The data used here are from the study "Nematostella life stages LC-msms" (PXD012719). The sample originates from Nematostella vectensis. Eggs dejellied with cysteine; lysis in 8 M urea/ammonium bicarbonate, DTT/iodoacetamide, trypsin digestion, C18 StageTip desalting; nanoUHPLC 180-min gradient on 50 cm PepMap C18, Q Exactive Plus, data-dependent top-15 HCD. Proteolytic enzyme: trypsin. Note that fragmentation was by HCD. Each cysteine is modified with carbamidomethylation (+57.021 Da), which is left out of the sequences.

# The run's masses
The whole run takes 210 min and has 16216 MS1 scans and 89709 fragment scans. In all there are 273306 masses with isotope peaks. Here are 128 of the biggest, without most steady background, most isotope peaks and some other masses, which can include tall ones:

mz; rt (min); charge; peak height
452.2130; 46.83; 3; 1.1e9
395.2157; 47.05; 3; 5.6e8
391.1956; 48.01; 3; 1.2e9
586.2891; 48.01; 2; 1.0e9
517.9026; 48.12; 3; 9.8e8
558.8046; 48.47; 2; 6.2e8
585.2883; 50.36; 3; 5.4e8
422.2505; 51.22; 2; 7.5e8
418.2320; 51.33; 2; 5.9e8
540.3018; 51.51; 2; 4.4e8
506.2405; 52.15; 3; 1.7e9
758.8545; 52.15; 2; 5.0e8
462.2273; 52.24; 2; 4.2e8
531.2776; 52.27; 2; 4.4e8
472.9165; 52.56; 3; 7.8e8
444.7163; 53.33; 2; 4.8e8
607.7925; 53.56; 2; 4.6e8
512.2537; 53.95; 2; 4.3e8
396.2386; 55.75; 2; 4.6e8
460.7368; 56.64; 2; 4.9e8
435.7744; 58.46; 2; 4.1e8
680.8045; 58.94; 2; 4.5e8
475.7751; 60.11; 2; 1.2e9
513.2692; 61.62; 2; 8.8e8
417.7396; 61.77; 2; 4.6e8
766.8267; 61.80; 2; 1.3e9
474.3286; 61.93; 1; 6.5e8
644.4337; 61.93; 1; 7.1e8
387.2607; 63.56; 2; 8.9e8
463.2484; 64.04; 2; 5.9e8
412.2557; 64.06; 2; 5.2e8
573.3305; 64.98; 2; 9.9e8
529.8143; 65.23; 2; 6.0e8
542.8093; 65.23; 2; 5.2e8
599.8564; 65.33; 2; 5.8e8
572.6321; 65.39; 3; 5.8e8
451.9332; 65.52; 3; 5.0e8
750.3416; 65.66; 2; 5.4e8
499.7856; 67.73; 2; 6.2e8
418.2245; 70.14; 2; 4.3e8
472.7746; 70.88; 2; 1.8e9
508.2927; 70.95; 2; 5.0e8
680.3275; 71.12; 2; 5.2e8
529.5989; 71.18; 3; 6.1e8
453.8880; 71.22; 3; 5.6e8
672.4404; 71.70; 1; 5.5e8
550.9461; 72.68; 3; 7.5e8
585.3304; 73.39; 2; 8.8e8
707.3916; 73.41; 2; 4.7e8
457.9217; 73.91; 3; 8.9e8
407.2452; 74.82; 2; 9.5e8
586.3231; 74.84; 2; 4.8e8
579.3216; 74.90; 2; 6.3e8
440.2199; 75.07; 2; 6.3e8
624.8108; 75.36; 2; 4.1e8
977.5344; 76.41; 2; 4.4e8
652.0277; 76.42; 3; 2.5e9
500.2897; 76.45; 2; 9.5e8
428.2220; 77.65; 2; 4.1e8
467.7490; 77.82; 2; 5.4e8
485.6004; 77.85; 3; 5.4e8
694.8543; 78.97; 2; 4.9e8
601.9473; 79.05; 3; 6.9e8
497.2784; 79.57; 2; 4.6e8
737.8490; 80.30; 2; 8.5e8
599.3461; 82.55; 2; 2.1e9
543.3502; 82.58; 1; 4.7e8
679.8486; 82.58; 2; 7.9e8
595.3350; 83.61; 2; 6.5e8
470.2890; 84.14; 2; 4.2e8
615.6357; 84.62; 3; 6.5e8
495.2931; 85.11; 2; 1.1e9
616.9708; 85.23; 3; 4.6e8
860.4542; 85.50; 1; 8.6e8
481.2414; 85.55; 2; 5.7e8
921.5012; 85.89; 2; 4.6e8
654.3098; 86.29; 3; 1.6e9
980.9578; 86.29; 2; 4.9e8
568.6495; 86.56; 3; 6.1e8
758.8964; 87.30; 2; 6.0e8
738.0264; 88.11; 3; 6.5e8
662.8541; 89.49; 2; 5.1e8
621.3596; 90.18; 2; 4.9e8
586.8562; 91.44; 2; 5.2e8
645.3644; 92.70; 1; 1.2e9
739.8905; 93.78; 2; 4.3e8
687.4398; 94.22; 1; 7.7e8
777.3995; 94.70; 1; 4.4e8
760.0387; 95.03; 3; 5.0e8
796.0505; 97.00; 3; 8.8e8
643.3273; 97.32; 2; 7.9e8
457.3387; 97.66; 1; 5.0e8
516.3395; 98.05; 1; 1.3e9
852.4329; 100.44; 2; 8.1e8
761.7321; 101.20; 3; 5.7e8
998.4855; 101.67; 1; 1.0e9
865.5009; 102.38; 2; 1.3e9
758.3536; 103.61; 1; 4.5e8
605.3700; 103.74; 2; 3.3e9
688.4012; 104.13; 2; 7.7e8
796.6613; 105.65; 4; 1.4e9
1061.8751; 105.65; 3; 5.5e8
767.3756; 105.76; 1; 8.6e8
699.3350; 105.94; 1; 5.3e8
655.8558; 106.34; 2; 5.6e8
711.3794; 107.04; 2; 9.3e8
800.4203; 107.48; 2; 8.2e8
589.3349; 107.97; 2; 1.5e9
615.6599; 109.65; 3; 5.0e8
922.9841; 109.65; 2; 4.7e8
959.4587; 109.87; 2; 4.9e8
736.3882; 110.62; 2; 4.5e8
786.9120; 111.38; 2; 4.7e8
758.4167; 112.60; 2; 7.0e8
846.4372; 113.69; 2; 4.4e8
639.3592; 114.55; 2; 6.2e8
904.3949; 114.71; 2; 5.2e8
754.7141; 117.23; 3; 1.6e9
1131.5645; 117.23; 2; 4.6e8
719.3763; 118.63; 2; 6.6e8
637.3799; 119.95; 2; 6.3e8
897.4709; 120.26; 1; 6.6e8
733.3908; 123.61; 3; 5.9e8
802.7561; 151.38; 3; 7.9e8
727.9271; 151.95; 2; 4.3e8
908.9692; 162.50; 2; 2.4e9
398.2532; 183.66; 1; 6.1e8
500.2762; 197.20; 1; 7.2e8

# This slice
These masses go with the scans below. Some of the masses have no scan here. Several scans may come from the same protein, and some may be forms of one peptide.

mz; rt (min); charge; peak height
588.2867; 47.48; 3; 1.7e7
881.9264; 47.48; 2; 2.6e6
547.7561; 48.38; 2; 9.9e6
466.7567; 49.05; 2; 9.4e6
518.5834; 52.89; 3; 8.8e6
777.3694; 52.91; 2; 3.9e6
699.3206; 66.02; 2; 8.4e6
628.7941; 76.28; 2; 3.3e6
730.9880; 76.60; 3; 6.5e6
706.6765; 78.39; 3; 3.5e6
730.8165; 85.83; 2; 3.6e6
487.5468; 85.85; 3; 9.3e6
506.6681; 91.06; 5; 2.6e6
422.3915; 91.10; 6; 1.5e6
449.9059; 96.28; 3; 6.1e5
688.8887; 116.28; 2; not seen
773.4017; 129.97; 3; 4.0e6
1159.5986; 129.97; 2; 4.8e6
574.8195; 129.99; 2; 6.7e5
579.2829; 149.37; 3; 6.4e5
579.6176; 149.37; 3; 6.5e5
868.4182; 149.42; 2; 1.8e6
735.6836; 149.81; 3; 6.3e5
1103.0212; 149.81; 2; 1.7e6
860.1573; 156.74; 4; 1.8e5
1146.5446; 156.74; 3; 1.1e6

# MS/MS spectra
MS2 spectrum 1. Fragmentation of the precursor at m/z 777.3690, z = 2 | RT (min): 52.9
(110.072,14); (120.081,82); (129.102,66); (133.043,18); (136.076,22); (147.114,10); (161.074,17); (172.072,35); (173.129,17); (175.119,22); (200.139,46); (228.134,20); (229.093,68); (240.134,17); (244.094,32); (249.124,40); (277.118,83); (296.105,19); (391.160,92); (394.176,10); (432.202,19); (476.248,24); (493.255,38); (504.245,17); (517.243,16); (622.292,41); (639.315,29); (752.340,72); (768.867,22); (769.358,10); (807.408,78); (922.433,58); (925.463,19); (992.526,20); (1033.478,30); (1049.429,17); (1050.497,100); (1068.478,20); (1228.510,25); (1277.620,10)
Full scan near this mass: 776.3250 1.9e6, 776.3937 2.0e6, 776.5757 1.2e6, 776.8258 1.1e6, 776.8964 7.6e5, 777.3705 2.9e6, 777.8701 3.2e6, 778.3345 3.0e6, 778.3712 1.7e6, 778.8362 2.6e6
Explained peaks:
* 175.119 = y1 +R
* 493.255 = y4 +GNF
* 622.292 = y5 +E
* 807.408 = y7 +GK
* 922.433 = y8 +D
* 1050.497 = y9 +Q
* 1277.620 = y11 +NI
* 639.315 = y11^2+
* 277.118 = b2 +FE
* 391.160 = b3 +N
* 504.245 = b4 +I
* 1033.478 = y9-NH3
* 517.243 = y9-NH3^2+
* 249.124 = a2
* 476.248 = a4
* 200.139 = int. NI-CO
* 228.134 = int. NI
* 244.094 = int. EN
* 120.081 = F immonium
Rank 1: FENIQDGKEGNFR
Estimated confidence: near certain, 99%
Source protein: Metalloendopeptidase (NEMVEDRAFT_v1g124608, A7SNB7)
Looks chimeric with: NGGVCTNTPGGFSCK (2+, m/z 778.33): y1 147.114, b2 172.072, b3 229.093, y3 394.176, y7 752.340, y10 1068.478, y11 1228.510

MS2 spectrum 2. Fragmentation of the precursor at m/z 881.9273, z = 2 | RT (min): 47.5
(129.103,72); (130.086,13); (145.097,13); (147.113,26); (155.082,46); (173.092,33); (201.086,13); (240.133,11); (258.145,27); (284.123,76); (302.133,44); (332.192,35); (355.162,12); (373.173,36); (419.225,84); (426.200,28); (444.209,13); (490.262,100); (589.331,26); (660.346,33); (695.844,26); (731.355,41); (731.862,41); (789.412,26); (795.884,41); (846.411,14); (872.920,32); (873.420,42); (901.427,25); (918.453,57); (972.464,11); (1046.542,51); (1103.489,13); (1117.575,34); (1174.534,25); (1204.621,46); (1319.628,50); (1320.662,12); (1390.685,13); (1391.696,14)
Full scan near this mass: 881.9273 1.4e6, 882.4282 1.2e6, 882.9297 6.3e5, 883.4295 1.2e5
Explained peaks:
* 147.113 = y1 +K
* 332.192 = y3 +GQ
* 419.225 = y4 +S
* 490.262 = y5 +A
* 589.331 = y6 +V
* 789.412 = y8 +EA
* 918.453 = y9 +E
* 1046.542 = y10 +K
* 1117.575 = y11 +A
* 1204.621 = y12 +S
* 1319.628 = y13 +D
* 1390.685 = y14 +A
* 695.844 = y14^2+
* 731.355 = y15^2+ +A
* 795.884 = y16^2+ +E
* 846.411 = y17^2+ +T
* 173.092 = b2 +AT
* 302.133 = b3 +E
* 373.173 = b4 +A
* 444.209 = b5 +A
* 1103.489 = b11
* 1174.534 = b12 +A
* 129.103 = y1-H2O
* 130.086 = y1-NH3
* 258.145 = y2-NH3
* 901.427 = y9-NH3
* 155.082 = b2-H2O
* 284.123 = b3-H2O
* 355.162 = b4-H2O
* 426.200 = b5-H2O
* 145.097 = a2
* 872.920 = prec-H2O^2+
* 873.420 = prec-NH3^2+
* 201.086 = int. EA
* 731.862 = y15^2+ 13C
* 1391.696 = y14 13C
Rank 1: ATEAADSAKEEAVASGQK
Estimated confidence: near certain, 99%
Source protein: Uncharacterized protein (NEMVEDRAFT_v1g220404, A7T0F6)

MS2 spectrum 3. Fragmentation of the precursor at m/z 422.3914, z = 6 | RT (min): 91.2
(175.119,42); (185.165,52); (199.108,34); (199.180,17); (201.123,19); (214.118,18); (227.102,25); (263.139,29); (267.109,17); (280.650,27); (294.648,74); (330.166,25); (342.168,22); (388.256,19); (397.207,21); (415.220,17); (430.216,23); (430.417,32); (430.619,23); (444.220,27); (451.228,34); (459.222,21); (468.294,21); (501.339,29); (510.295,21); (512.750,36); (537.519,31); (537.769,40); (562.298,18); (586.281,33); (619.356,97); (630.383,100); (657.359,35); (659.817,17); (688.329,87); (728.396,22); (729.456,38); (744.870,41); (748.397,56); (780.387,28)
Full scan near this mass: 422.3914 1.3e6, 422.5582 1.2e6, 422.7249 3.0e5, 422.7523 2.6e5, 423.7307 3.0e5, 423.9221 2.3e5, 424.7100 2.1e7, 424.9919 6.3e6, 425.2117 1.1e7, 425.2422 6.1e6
Explained peaks:
* 175.119 = y1 +R
* 444.220 = y7^2+
* 512.750 = y8^2+ +H
* 342.168 = y8^3+
* 586.281 = y9^2+ +F
* 659.817 = y10^2+ +F
* 688.329 = y11^2+ +G
* 459.222 = y11^3+
* 744.870 = y12^2+ +L
* 780.387 = y13^2+ +A
* 451.228 = int. HEIA
Rank 1: GIVIHEIAHALGFFHEQSRPDR
Estimated confidence: very likely, 90%
Source protein: Metalloendopeptidase (NEMVEDRAFT_v1g124608, A7SNB7)

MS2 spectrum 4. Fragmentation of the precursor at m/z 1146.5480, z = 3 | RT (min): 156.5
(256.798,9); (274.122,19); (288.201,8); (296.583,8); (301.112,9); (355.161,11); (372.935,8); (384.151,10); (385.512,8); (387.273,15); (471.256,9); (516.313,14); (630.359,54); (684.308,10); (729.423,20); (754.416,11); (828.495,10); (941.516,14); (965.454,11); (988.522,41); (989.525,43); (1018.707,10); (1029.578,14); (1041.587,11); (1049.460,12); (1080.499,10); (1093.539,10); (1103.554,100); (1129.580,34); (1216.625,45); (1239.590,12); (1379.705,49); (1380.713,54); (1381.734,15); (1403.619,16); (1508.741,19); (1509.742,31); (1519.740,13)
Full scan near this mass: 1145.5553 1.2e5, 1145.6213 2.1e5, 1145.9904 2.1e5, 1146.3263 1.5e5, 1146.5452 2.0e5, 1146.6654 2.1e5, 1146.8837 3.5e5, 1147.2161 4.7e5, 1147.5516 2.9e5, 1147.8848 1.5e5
Explained peaks:
* 288.201 = y2 +LR
* 387.273 = y3 +V
* 516.313 = y4 +E
* 630.359 = y5 +N
* 729.423 = y6 +V
* 828.495 = y7 +V
* 988.522 = y8 +C
* 1103.554 = y9 +D
* 1216.625 = y10 +L
* 1379.705 = y11 +Y
* 1508.741 = y12 +E
* 274.122 = b3 +MAA
* 1049.460 = b10
* 1403.619 = b13 +PQE
* 965.454 = b18^2+
* 1509.742 = y26-NH3^2+
* 301.112 = int. AND
* 355.161 = int. PQE
* 989.525 = y8 13C
* 1380.713 = y11 13C
Rank 1: MAAETNSEKSPQELANDLEYLDCVVNEVLR
Estimated confidence: very likely, 90%
Source protein: Cytochrome P450 (NEMVEDRAFT_v1g220823, A7T1A2)

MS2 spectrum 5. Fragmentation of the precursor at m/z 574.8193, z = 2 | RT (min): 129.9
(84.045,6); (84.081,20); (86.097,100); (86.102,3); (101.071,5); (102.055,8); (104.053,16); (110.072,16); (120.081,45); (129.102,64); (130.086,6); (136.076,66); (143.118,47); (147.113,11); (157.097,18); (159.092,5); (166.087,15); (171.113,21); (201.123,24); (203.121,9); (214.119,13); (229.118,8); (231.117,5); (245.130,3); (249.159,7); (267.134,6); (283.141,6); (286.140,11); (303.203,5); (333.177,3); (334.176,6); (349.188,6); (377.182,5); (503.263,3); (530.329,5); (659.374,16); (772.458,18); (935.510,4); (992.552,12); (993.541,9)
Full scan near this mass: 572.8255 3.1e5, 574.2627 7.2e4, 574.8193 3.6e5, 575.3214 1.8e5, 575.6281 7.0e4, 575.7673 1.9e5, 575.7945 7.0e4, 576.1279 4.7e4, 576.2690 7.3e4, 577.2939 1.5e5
Explained peaks:
* 147.113 = y1 +K
* 303.203 = y3 +GV
* 530.329 = y5 +NL
* 659.374 = y6 +E
* 772.458 = y7 +L
* 992.552 = y9 +GY
* 157.097 = b1 +(carb)-L
* 214.119 = b2 +G
* 377.182 = b3 +Y
* 130.086 = y1-NH3
* 129.102 = a1
* 349.188 = a3
* 143.118 = int. LG-CO
* 171.113 = int. LG
* 334.176 = int. GYL
* 84.045 = E-H2O immonium
* 84.081 = K-NH3 immonium
* 86.097 = L/I immonium
* 102.055 = E immonium
* 136.076 = Y immonium
Rank 1: (carb)-LGYLENLGVK
Estimated confidence: very likely, 85%
Source protein: Glycosyl hydrolase family 13 catalytic domain-containing protein (NEMVEDRAFT_v1g122234, A7SL23)

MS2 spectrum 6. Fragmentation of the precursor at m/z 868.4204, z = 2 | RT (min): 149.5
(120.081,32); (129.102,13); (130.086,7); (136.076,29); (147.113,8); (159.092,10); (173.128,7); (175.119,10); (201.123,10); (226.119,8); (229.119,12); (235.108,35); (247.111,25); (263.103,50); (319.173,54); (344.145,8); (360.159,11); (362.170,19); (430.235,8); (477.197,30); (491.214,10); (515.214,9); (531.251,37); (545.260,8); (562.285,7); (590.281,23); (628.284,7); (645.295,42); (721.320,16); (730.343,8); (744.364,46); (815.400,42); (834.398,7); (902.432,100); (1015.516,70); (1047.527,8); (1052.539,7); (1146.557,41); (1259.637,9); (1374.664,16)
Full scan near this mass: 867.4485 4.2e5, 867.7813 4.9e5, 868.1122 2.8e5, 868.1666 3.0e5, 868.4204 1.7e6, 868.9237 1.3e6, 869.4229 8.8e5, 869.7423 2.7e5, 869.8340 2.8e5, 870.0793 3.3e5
Explained peaks:
* 175.119 = y1 +R
* 319.173 = y3 +GS
* 531.251 = y5 +PD
* 645.295 = y6 +N
* 744.364 = y7 +V
* 815.400 = y8 +A
* 902.432 = y9 +S
* 1015.516 = y10 +L
* 1146.557 = y11 +M
* 1259.637 = y12 +L
* 1374.664 = y13 +D
* 263.103 = b2 +DF
* 362.170 = b3 +V
* 477.197 = b4 +D
* 590.281 = b5 +L
* 721.320 = b6 +M
* 834.398 = b7 +L
* 235.108 = a2
* 562.285 = a5
* 173.128 = int. LS-CO
* 201.123 = int. LS
* 229.119 = int. DL
* 360.159 = int. DLM
* 120.081 = F immonium
Rank 1: DFVDLMLSAVNPDGSR
Estimated confidence: near certain, 99%
Source protein: Cytochrome P450 (NEMVEDRAFT_v1g220823, A7T1A2)

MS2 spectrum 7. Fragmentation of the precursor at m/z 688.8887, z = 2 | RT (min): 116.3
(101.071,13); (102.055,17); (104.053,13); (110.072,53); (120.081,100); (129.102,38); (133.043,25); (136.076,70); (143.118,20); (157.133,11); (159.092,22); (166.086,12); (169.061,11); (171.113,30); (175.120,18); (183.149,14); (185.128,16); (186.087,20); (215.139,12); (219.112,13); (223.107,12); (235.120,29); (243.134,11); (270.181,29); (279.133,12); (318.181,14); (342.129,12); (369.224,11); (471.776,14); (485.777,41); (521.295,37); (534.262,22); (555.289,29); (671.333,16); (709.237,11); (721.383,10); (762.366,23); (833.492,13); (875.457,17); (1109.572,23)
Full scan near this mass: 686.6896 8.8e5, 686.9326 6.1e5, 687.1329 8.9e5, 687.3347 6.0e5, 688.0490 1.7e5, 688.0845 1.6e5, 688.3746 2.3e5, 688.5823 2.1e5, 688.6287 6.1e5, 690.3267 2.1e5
Explained peaks:
* 166.086 = y1 +F
* 223.107 = y2 +G
* 171.113 = b2 +GI
* 270.181 = b3 +V
* 833.492 = b8
* 485.777 = b9^2+ +H
* 521.295 = b10^2+ +A
* 318.181 = y3-H2O
* 143.118 = a2
* 102.055 = E immonium
* 110.072 = H immonium
* 120.081 = F immonium
Rank 1: GIVIHEIAHALGF
Estimated confidence: near certain, 99%
Source protein: Metalloendopeptidase (NEMVEDRAFT_v1g124608, A7SNB7)

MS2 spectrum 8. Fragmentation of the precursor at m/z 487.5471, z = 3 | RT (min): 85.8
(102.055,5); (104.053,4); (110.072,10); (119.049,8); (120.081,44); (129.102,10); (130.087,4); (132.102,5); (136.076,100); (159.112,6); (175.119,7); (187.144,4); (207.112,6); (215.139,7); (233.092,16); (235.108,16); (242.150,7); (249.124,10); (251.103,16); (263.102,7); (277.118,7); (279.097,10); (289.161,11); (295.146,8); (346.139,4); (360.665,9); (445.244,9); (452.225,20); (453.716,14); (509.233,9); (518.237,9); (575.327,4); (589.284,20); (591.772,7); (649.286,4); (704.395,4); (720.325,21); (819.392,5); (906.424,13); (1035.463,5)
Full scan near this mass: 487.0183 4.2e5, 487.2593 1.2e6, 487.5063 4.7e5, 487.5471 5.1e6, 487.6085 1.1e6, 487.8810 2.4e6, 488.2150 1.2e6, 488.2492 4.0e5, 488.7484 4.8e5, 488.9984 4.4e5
Explained peaks:
* 175.119 = y1 +R
* 289.161 = y3 +GG
* 452.225 = y4 +Y
* 589.284 = y5 +H
* 295.146 = y5^2+
* 720.325 = y6 +M
* 360.665 = y6^2+
* 819.392 = y7 +V
* 906.424 = y8 +S
* 453.716 = y8^2+
* 1035.463 = y9 +E
* 518.237 = y9^2+
* 591.772 = y10^2+ +F
* 649.286 = y11^2+ +D
* 279.097 = b2 +YD
* 509.233 = y9-H2O^2+
* 251.103 = a2
* 235.108 = int. DF-CO
* 249.124 = int. FE-CO
* 263.102 = int. DF
* 277.118 = int. FE
* 102.055 = E immonium
* 104.053 = M immonium
* 110.072 = H immonium
* 120.081 = F immonium
* 136.076 = Y immonium
Rank 1: YDFESVMHYGGR
Estimated confidence: near certain, 99%
Source protein: Metalloendopeptidase (NEMVEDRAFT_v1g124608, A7SNB7)

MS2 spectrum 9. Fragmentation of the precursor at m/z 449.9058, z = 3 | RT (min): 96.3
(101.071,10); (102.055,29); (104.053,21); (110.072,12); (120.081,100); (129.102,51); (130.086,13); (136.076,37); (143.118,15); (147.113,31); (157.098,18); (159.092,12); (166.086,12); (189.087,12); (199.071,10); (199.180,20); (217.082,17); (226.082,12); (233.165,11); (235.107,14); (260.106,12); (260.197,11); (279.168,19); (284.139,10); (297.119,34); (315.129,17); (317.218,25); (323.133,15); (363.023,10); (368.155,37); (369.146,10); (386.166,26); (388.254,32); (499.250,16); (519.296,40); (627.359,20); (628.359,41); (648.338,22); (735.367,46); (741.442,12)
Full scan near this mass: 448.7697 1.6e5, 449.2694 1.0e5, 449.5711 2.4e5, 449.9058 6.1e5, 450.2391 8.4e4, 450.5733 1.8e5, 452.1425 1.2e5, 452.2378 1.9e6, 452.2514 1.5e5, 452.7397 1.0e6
Explained peaks:
* 147.113 = y1 +K
* 260.197 = y2 +L
* 317.218 = y3 +G
* 388.254 = y4 +A
* 519.296 = y5 +M
* 648.338 = y6 +E
* 735.367 = y7 +S
* 315.129 = b3 +ENA
* 386.166 = b4 +A
* 499.250 = b5 +L
* 129.102 = y1-H2O
* 130.086 = y1-NH3
* 226.082 = b2-H2O
* 297.119 = b3-H2O
* 368.155 = b4-H2O
* 102.055 = a1
* 189.087 = int. SE-CO
* 199.071 = int. SE-H2O
* 217.082 = int. SE
* 260.106 = int. MAG
* 104.053 = M immonium
Rank 1: ENAALLSEMAGLK as its M+1 isotope
Estimated confidence: near certain, 99%
Source protein: Uncharacterized protein (NEMVEDRAFT_v1g220404, A7T0F6)

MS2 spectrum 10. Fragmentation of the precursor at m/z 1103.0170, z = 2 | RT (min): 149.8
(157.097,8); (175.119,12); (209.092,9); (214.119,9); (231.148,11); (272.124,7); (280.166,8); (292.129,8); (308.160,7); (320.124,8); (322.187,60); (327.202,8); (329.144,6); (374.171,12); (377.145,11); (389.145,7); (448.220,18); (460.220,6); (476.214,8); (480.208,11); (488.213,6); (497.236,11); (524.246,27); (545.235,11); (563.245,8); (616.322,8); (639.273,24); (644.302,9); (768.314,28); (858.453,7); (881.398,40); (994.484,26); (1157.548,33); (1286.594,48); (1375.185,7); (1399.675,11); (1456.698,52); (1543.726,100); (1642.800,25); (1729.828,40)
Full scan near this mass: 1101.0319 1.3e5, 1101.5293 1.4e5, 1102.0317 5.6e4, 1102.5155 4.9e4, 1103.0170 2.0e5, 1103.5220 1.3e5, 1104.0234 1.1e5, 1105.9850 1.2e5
Explained peaks:
* 175.119 = y1 +R
* 322.187 = y2 +F
* 524.246 = y4 +SD
* 639.273 = y5 +D
* 768.314 = y6 +E
* 881.398 = y7 +L
* 994.484 = y8 +L
* 1157.548 = y9 +Y
* 1286.594 = y10 +E
* 1399.675 = y11 +I
* 1456.698 = y12 +G
* 1543.726 = y13 +S
* 1642.800 = y14 +V
* 1729.828 = y15 +S
* 157.097 = b2 +GV
* 272.124 = b3 +D
* 329.144 = b4 +G
* 476.214 = b5 +F
* 563.245 = b6 +S
* 545.235 = b6-H2O
* 644.302 = b7-H2O
* 448.220 = a5
* 292.129 = int. GFS
* 320.124 = int. DGF
Rank 1: GVDGFSVSGIEYLLEDSDFR
Estimated confidence: near certain, 99%
Source protein: Glycosyl hydrolase family 13 catalytic domain-containing protein (NEMVEDRAFT_v1g122234, A7SL23)

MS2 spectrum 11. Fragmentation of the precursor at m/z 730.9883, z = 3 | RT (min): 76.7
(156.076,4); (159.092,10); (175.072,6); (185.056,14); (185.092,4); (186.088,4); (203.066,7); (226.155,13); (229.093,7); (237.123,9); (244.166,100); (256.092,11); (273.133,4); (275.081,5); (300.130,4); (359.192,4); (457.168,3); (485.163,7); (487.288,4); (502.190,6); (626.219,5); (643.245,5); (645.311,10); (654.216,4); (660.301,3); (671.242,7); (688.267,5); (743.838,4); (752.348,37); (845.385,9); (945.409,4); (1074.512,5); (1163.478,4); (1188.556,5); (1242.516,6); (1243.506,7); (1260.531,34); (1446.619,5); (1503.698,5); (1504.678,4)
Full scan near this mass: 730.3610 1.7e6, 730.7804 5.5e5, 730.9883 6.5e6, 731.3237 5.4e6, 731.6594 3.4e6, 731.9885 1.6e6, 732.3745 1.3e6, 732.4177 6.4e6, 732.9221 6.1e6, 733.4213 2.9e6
Explained peaks:
* 244.166 = y2 +PK
* 359.192 = y3 +D
* 487.288 = y4 +K
* 1074.512 = y10
* 1188.556 = y11 +N
* 660.301 = y12^2+ +M
* 1503.698 = y14 +PS
* 752.348 = y14^2+
* 845.385 = y15^2+ +W
* 203.066 = b2 +DS
* 502.190 = b5 +ANN
* 688.267 = b6 +W
* 226.155 = y2-H2O
* 743.838 = y14-NH3^2+
* 185.056 = b2-H2O
* 256.092 = b3-H2O
* 485.163 = b5-NH3
* 671.242 = b6-NH3
* 175.072 = a2
* 185.092 = int. PS
* 186.088 = int. AN
* 229.093 = int. NN
* 300.130 = int. ANN
* 159.092 = W immonium
Rank 1: DSANNWPSMNGGSAWEKDPK
Estimated confidence: very likely, 90%
Source protein: Glycosyl hydrolase family 13 catalytic domain-containing protein (NEMVEDRAFT_v1g122234, A7SL23)

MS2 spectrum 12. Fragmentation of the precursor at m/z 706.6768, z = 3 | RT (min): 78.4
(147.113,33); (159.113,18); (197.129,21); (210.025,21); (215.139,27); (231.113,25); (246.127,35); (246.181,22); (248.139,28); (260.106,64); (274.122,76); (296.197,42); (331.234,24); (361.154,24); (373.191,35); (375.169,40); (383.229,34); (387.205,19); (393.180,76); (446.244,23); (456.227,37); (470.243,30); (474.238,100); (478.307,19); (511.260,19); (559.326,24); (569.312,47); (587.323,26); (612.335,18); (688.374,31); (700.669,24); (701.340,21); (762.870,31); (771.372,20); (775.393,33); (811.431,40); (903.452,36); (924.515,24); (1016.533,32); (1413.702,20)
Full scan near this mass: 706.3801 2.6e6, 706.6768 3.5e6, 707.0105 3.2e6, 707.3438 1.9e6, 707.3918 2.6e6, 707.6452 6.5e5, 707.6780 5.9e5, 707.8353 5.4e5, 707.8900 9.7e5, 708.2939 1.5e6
Explained peaks:
* 147.113 = y1 +K
* 246.181 = y2 +V
* 811.431 = y7
* 1413.702 = y12
* 762.870 = y13-NH3^2+
* 248.139 = a2
* 700.669 = prec-H2O^3+
Rank 1: QFSVDQPDLNYHEEAVVK
Estimated confidence: likely, 80%
Source protein: Glycosyl hydrolase family 13 catalytic domain-containing protein (NEMVEDRAFT_v1g122234, A7SL23), if the peptide is right

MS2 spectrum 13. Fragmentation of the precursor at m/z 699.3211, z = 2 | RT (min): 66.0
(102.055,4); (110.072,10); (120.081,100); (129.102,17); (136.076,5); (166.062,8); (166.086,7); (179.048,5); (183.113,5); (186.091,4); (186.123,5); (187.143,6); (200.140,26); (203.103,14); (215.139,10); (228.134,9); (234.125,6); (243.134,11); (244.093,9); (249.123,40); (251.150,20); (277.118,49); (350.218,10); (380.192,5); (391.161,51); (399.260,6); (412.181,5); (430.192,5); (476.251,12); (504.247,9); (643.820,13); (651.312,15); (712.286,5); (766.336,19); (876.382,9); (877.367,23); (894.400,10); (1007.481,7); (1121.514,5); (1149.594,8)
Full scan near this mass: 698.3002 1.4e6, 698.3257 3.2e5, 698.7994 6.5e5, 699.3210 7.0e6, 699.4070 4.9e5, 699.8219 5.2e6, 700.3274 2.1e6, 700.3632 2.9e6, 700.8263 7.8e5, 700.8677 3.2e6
Relative to scan 1, this peptide measures about 156.10 Da lighter. The peaks in common include scan 1's b2, b3 and b4. Moved by the same mass: that scan's y7 to 651.312 (y6 here), y8 to 766.336 (y7 here), y9 to 894.400 (y8 here), y11 to 1121.514 (y10 here).
Explained peaks:
* 166.086 = y1 +F
* 651.312 = y6
* 766.336 = y7 +D
* 894.400 = y8 +Q
* 1007.481 = y9 +I
* 1121.514 = y10 +N
* 277.118 = b2 +FE
* 391.161 = b3 +N
* 504.247 = b4 +I
* 876.382 = y8-H2O
* 877.367 = y8-NH3
* 249.123 = a2
* 476.251 = a4
* 186.123 = int. GK
* 200.140 = int. NI-CO
* 228.134 = int. NI
* 244.093 = int. EN
* 430.192 = int. DGKE
* 102.055 = E immonium
* 120.081 = F immonium
Rank 1: FENIQDGKEGNF
Estimated confidence: near certain, 99%
Source protein: Metalloendopeptidase (NEMVEDRAFT_v1g124608, A7SNB7)

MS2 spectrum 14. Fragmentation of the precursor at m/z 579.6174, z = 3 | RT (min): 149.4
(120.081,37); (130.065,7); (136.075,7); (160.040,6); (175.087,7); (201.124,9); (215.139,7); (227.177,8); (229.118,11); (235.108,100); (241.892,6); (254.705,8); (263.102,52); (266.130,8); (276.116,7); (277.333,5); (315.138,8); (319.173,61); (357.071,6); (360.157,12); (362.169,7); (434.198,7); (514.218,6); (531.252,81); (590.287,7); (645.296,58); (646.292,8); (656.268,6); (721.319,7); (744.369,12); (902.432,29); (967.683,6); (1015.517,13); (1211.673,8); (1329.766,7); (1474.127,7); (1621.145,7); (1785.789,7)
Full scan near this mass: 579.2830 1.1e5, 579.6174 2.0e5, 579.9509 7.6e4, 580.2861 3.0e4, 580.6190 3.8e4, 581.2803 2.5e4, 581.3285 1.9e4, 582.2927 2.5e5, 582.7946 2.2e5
Explained peaks:
* 319.173 = y3 +GSR
* 434.198 = y4 +D
* 531.252 = y5 +P
* 266.130 = y5^2+
* 645.296 = y6 +N
* 744.369 = y7 +V
* 902.432 = y9 +SA
* 1015.517 = y10 +L
* 263.102 = b2 +DF
* 362.169 = b3 +V
* 590.287 = b5 +DL
* 721.319 = b6 +M
* 235.108 = a2
* 201.124 = int. LS
* 229.118 = int. DL
* 360.157 = int. DLM
* 120.081 = F immonium
Rank 1: DFVDLMLSAVNPDGSR as its M+1 isotope
Estimated confidence: near certain, 99%
Source protein: Cytochrome P450 (NEMVEDRAFT_v1g220823, A7T1A2)

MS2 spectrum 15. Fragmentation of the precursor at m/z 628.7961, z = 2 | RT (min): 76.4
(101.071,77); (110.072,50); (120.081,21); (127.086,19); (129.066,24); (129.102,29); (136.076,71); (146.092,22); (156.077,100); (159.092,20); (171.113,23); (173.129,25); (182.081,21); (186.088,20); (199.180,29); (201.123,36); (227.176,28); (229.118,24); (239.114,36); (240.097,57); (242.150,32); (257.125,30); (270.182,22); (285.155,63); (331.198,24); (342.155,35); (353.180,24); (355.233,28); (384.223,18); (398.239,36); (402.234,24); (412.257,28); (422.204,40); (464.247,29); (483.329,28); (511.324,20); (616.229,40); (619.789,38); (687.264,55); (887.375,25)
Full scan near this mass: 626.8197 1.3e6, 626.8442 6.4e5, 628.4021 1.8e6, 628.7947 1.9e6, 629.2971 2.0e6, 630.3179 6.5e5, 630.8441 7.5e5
Explained peaks:
* 156.077 = y1 +H
* 342.155 = y2 +W
* 616.229 = y5 +GGC
* 687.264 = y6 +A
* 887.375 = y8 +SL
* 257.125 = b2 +QQ
* 239.114 = b2-H2O
* 240.097 = b2-NH3
* 353.180 = b3-NH3
* 101.071 = a1
* 619.789 = prec-H2O^2+
* 129.066 = int. AG
* 173.129 = int. LS-CO
* 186.088 = int. AGG
* 201.123 = int. LS
* 242.150 = int. QL
* 110.072 = H immonium
* 159.092 = W immonium
Rank 1: QQLSLAGGCWH
Estimated confidence: near certain, 99%
Source protein: Metalloendopeptidase (NEMVEDRAFT_v1g124608, A7SNB7)

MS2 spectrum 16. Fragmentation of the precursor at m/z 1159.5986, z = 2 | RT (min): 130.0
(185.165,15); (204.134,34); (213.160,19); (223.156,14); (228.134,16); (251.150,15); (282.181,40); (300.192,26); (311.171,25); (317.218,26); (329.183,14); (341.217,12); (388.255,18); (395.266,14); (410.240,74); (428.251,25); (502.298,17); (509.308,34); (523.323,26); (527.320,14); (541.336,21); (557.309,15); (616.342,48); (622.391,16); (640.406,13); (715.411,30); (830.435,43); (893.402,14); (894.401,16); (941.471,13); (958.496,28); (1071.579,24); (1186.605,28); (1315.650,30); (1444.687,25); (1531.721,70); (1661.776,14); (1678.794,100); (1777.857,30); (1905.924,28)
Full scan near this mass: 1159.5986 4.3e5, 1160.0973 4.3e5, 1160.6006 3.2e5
Explained peaks:
* 204.134 = y2 +GK
* 317.218 = y3 +L
* 388.255 = y4 +A
* 502.298 = y5 +N
* 616.342 = y6 +N
* 715.411 = y7 +V
* 830.435 = y8 +D
* 958.496 = y9 +Q
* 1071.579 = y10 +L
* 1186.605 = y11 +D
* 1315.650 = y12 +E
* 1444.687 = y13 +E
* 1531.721 = y14 +S
* 1678.794 = y15 +F
* 1777.857 = y16 +V
* 1905.924 = y18 +GA
* 213.160 = b2 +VL
* 300.192 = b3 +S
* 541.336 = b6 +IGA
* 640.406 = b7 +V
* 941.471 = y9-NH3
* 1661.776 = y15-NH3
* 282.181 = b3-H2O
* 395.266 = b4-H2O
* 523.323 = b6-H2O
* 622.391 = b7-H2O
* 185.165 = a2
* 228.134 = int. GAV
* 329.183 = int. SIGA
* 341.217 = int. IGAV
Rank 1: VLSIGAVFSEEDLQDVNNALGK
Estimated confidence: near certain, 99%
Source protein: Glycosyl hydrolase family 13 catalytic domain-containing protein (NEMVEDRAFT_v1g122234, A7SL23)

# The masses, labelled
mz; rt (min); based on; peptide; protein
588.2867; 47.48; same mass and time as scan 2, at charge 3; ATEAADSAKEEAVASGQK; Uncharacterized protein (A7T0F6)
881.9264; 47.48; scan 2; ATEAADSAKEEAVASGQK; Uncharacterized protein (A7T0F6)
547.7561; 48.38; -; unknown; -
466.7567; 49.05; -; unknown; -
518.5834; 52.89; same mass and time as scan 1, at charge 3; FENIQDGKEGNFR; Metalloendopeptidase (A7SNB7)
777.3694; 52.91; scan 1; FENIQDGKEGNFR; Metalloendopeptidase (A7SNB7)
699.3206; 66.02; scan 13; FENIQDGKEGNF; Metalloendopeptidase (A7SNB7)
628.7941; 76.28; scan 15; QQLSLAGGCWH; Metalloendopeptidase (A7SNB7)
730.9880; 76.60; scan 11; DSANNWPSMNGGSAWEKDPK; Glycosyl hydrolase family 13 catalytic domain-containing protein (A7SL23)
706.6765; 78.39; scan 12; QFSVDQPDLNYHEEAVVK (uncertain); Glycosyl hydrolase family 13 catalytic domain-containing protein (A7SL23), if the peptide is right
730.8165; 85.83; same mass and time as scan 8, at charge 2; YDFESVMHYGGR; Metalloendopeptidase (A7SNB7)
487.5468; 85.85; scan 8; YDFESVMHYGGR; Metalloendopeptidase (A7SNB7)
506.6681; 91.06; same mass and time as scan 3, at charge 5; GIVIHEIAHALGFFHEQSRPDR; Metalloendopeptidase (A7SNB7)
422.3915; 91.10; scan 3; GIVIHEIAHALGFFHEQSRPDR; Metalloendopeptidase (A7SNB7)
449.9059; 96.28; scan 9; ENAALLSEMAGLK as its M+1 isotope; Uncharacterized protein (A7T0F6)
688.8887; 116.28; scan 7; GIVIHEIAHALGF; Metalloendopeptidase (A7SNB7)
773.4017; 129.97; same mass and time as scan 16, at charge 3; VLSIGAVFSEEDLQDVNNALGK; Glycosyl hydrolase family 13 catalytic domain-containing protein (A7SL23)
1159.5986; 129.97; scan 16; VLSIGAVFSEEDLQDVNNALGK; Glycosyl hydrolase family 13 catalytic domain-containing protein (A7SL23)
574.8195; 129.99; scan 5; (carb)-LGYLENLGVK; Glycosyl hydrolase family 13 catalytic domain-containing protein (A7SL23)
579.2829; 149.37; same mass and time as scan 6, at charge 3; DFVDLMLSAVNPDGSR; Cytochrome P450 (A7T1A2)
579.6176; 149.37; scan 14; DFVDLMLSAVNPDGSR as its M+1 isotope; Cytochrome P450 (A7T1A2)
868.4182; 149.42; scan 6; DFVDLMLSAVNPDGSR; Cytochrome P450 (A7T1A2)
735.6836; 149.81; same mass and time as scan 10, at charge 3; GVDGFSVSGIEYLLEDSDFR; Glycosyl hydrolase family 13 catalytic domain-containing protein (A7SL23)
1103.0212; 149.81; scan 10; GVDGFSVSGIEYLLEDSDFR; Glycosyl hydrolase family 13 catalytic domain-containing protein (A7SL23)
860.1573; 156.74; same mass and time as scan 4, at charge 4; MAAETNSEKSPQELANDLEYLDCVVNEVLR; Cytochrome P450 (A7T1A2)
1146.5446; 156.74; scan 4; MAAETNSEKSPQELANDLEYLDCVVNEVLR; Cytochrome P450 (A7T1A2)

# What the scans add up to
- Scans 1, 3, 7, 8, 13 and 15: 6 peptides of Metalloendopeptidase (NEMVEDRAFT_v1g124608, A7SNB7). These scans cover residues 48-58, 60-81, 89-101 and 115-126 of its 177 residues.
- Scans 2 and 9: 2 peptides of Uncharacterized protein (NEMVEDRAFT_v1g220404, A7T0F6). These scans cover residues 85-97 and 115-132 of its 157 residues.
- Scans 4, 6 and 14: 2 peptides of Cytochrome P450 (NEMVEDRAFT_v1g220823, A7T1A2). These scans cover residues 299-314 and 363-392 of its 523 residues.
- Scans 5, 10, 11 and 16: 4 peptides of Glycosyl hydrolase family 13 catalytic domain-containing protein (NEMVEDRAFT_v1g122234, A7SL23). These scans cover residues 9-40, 93-112 and 150-169 of its 195 residues. Scan 12 may belong here too.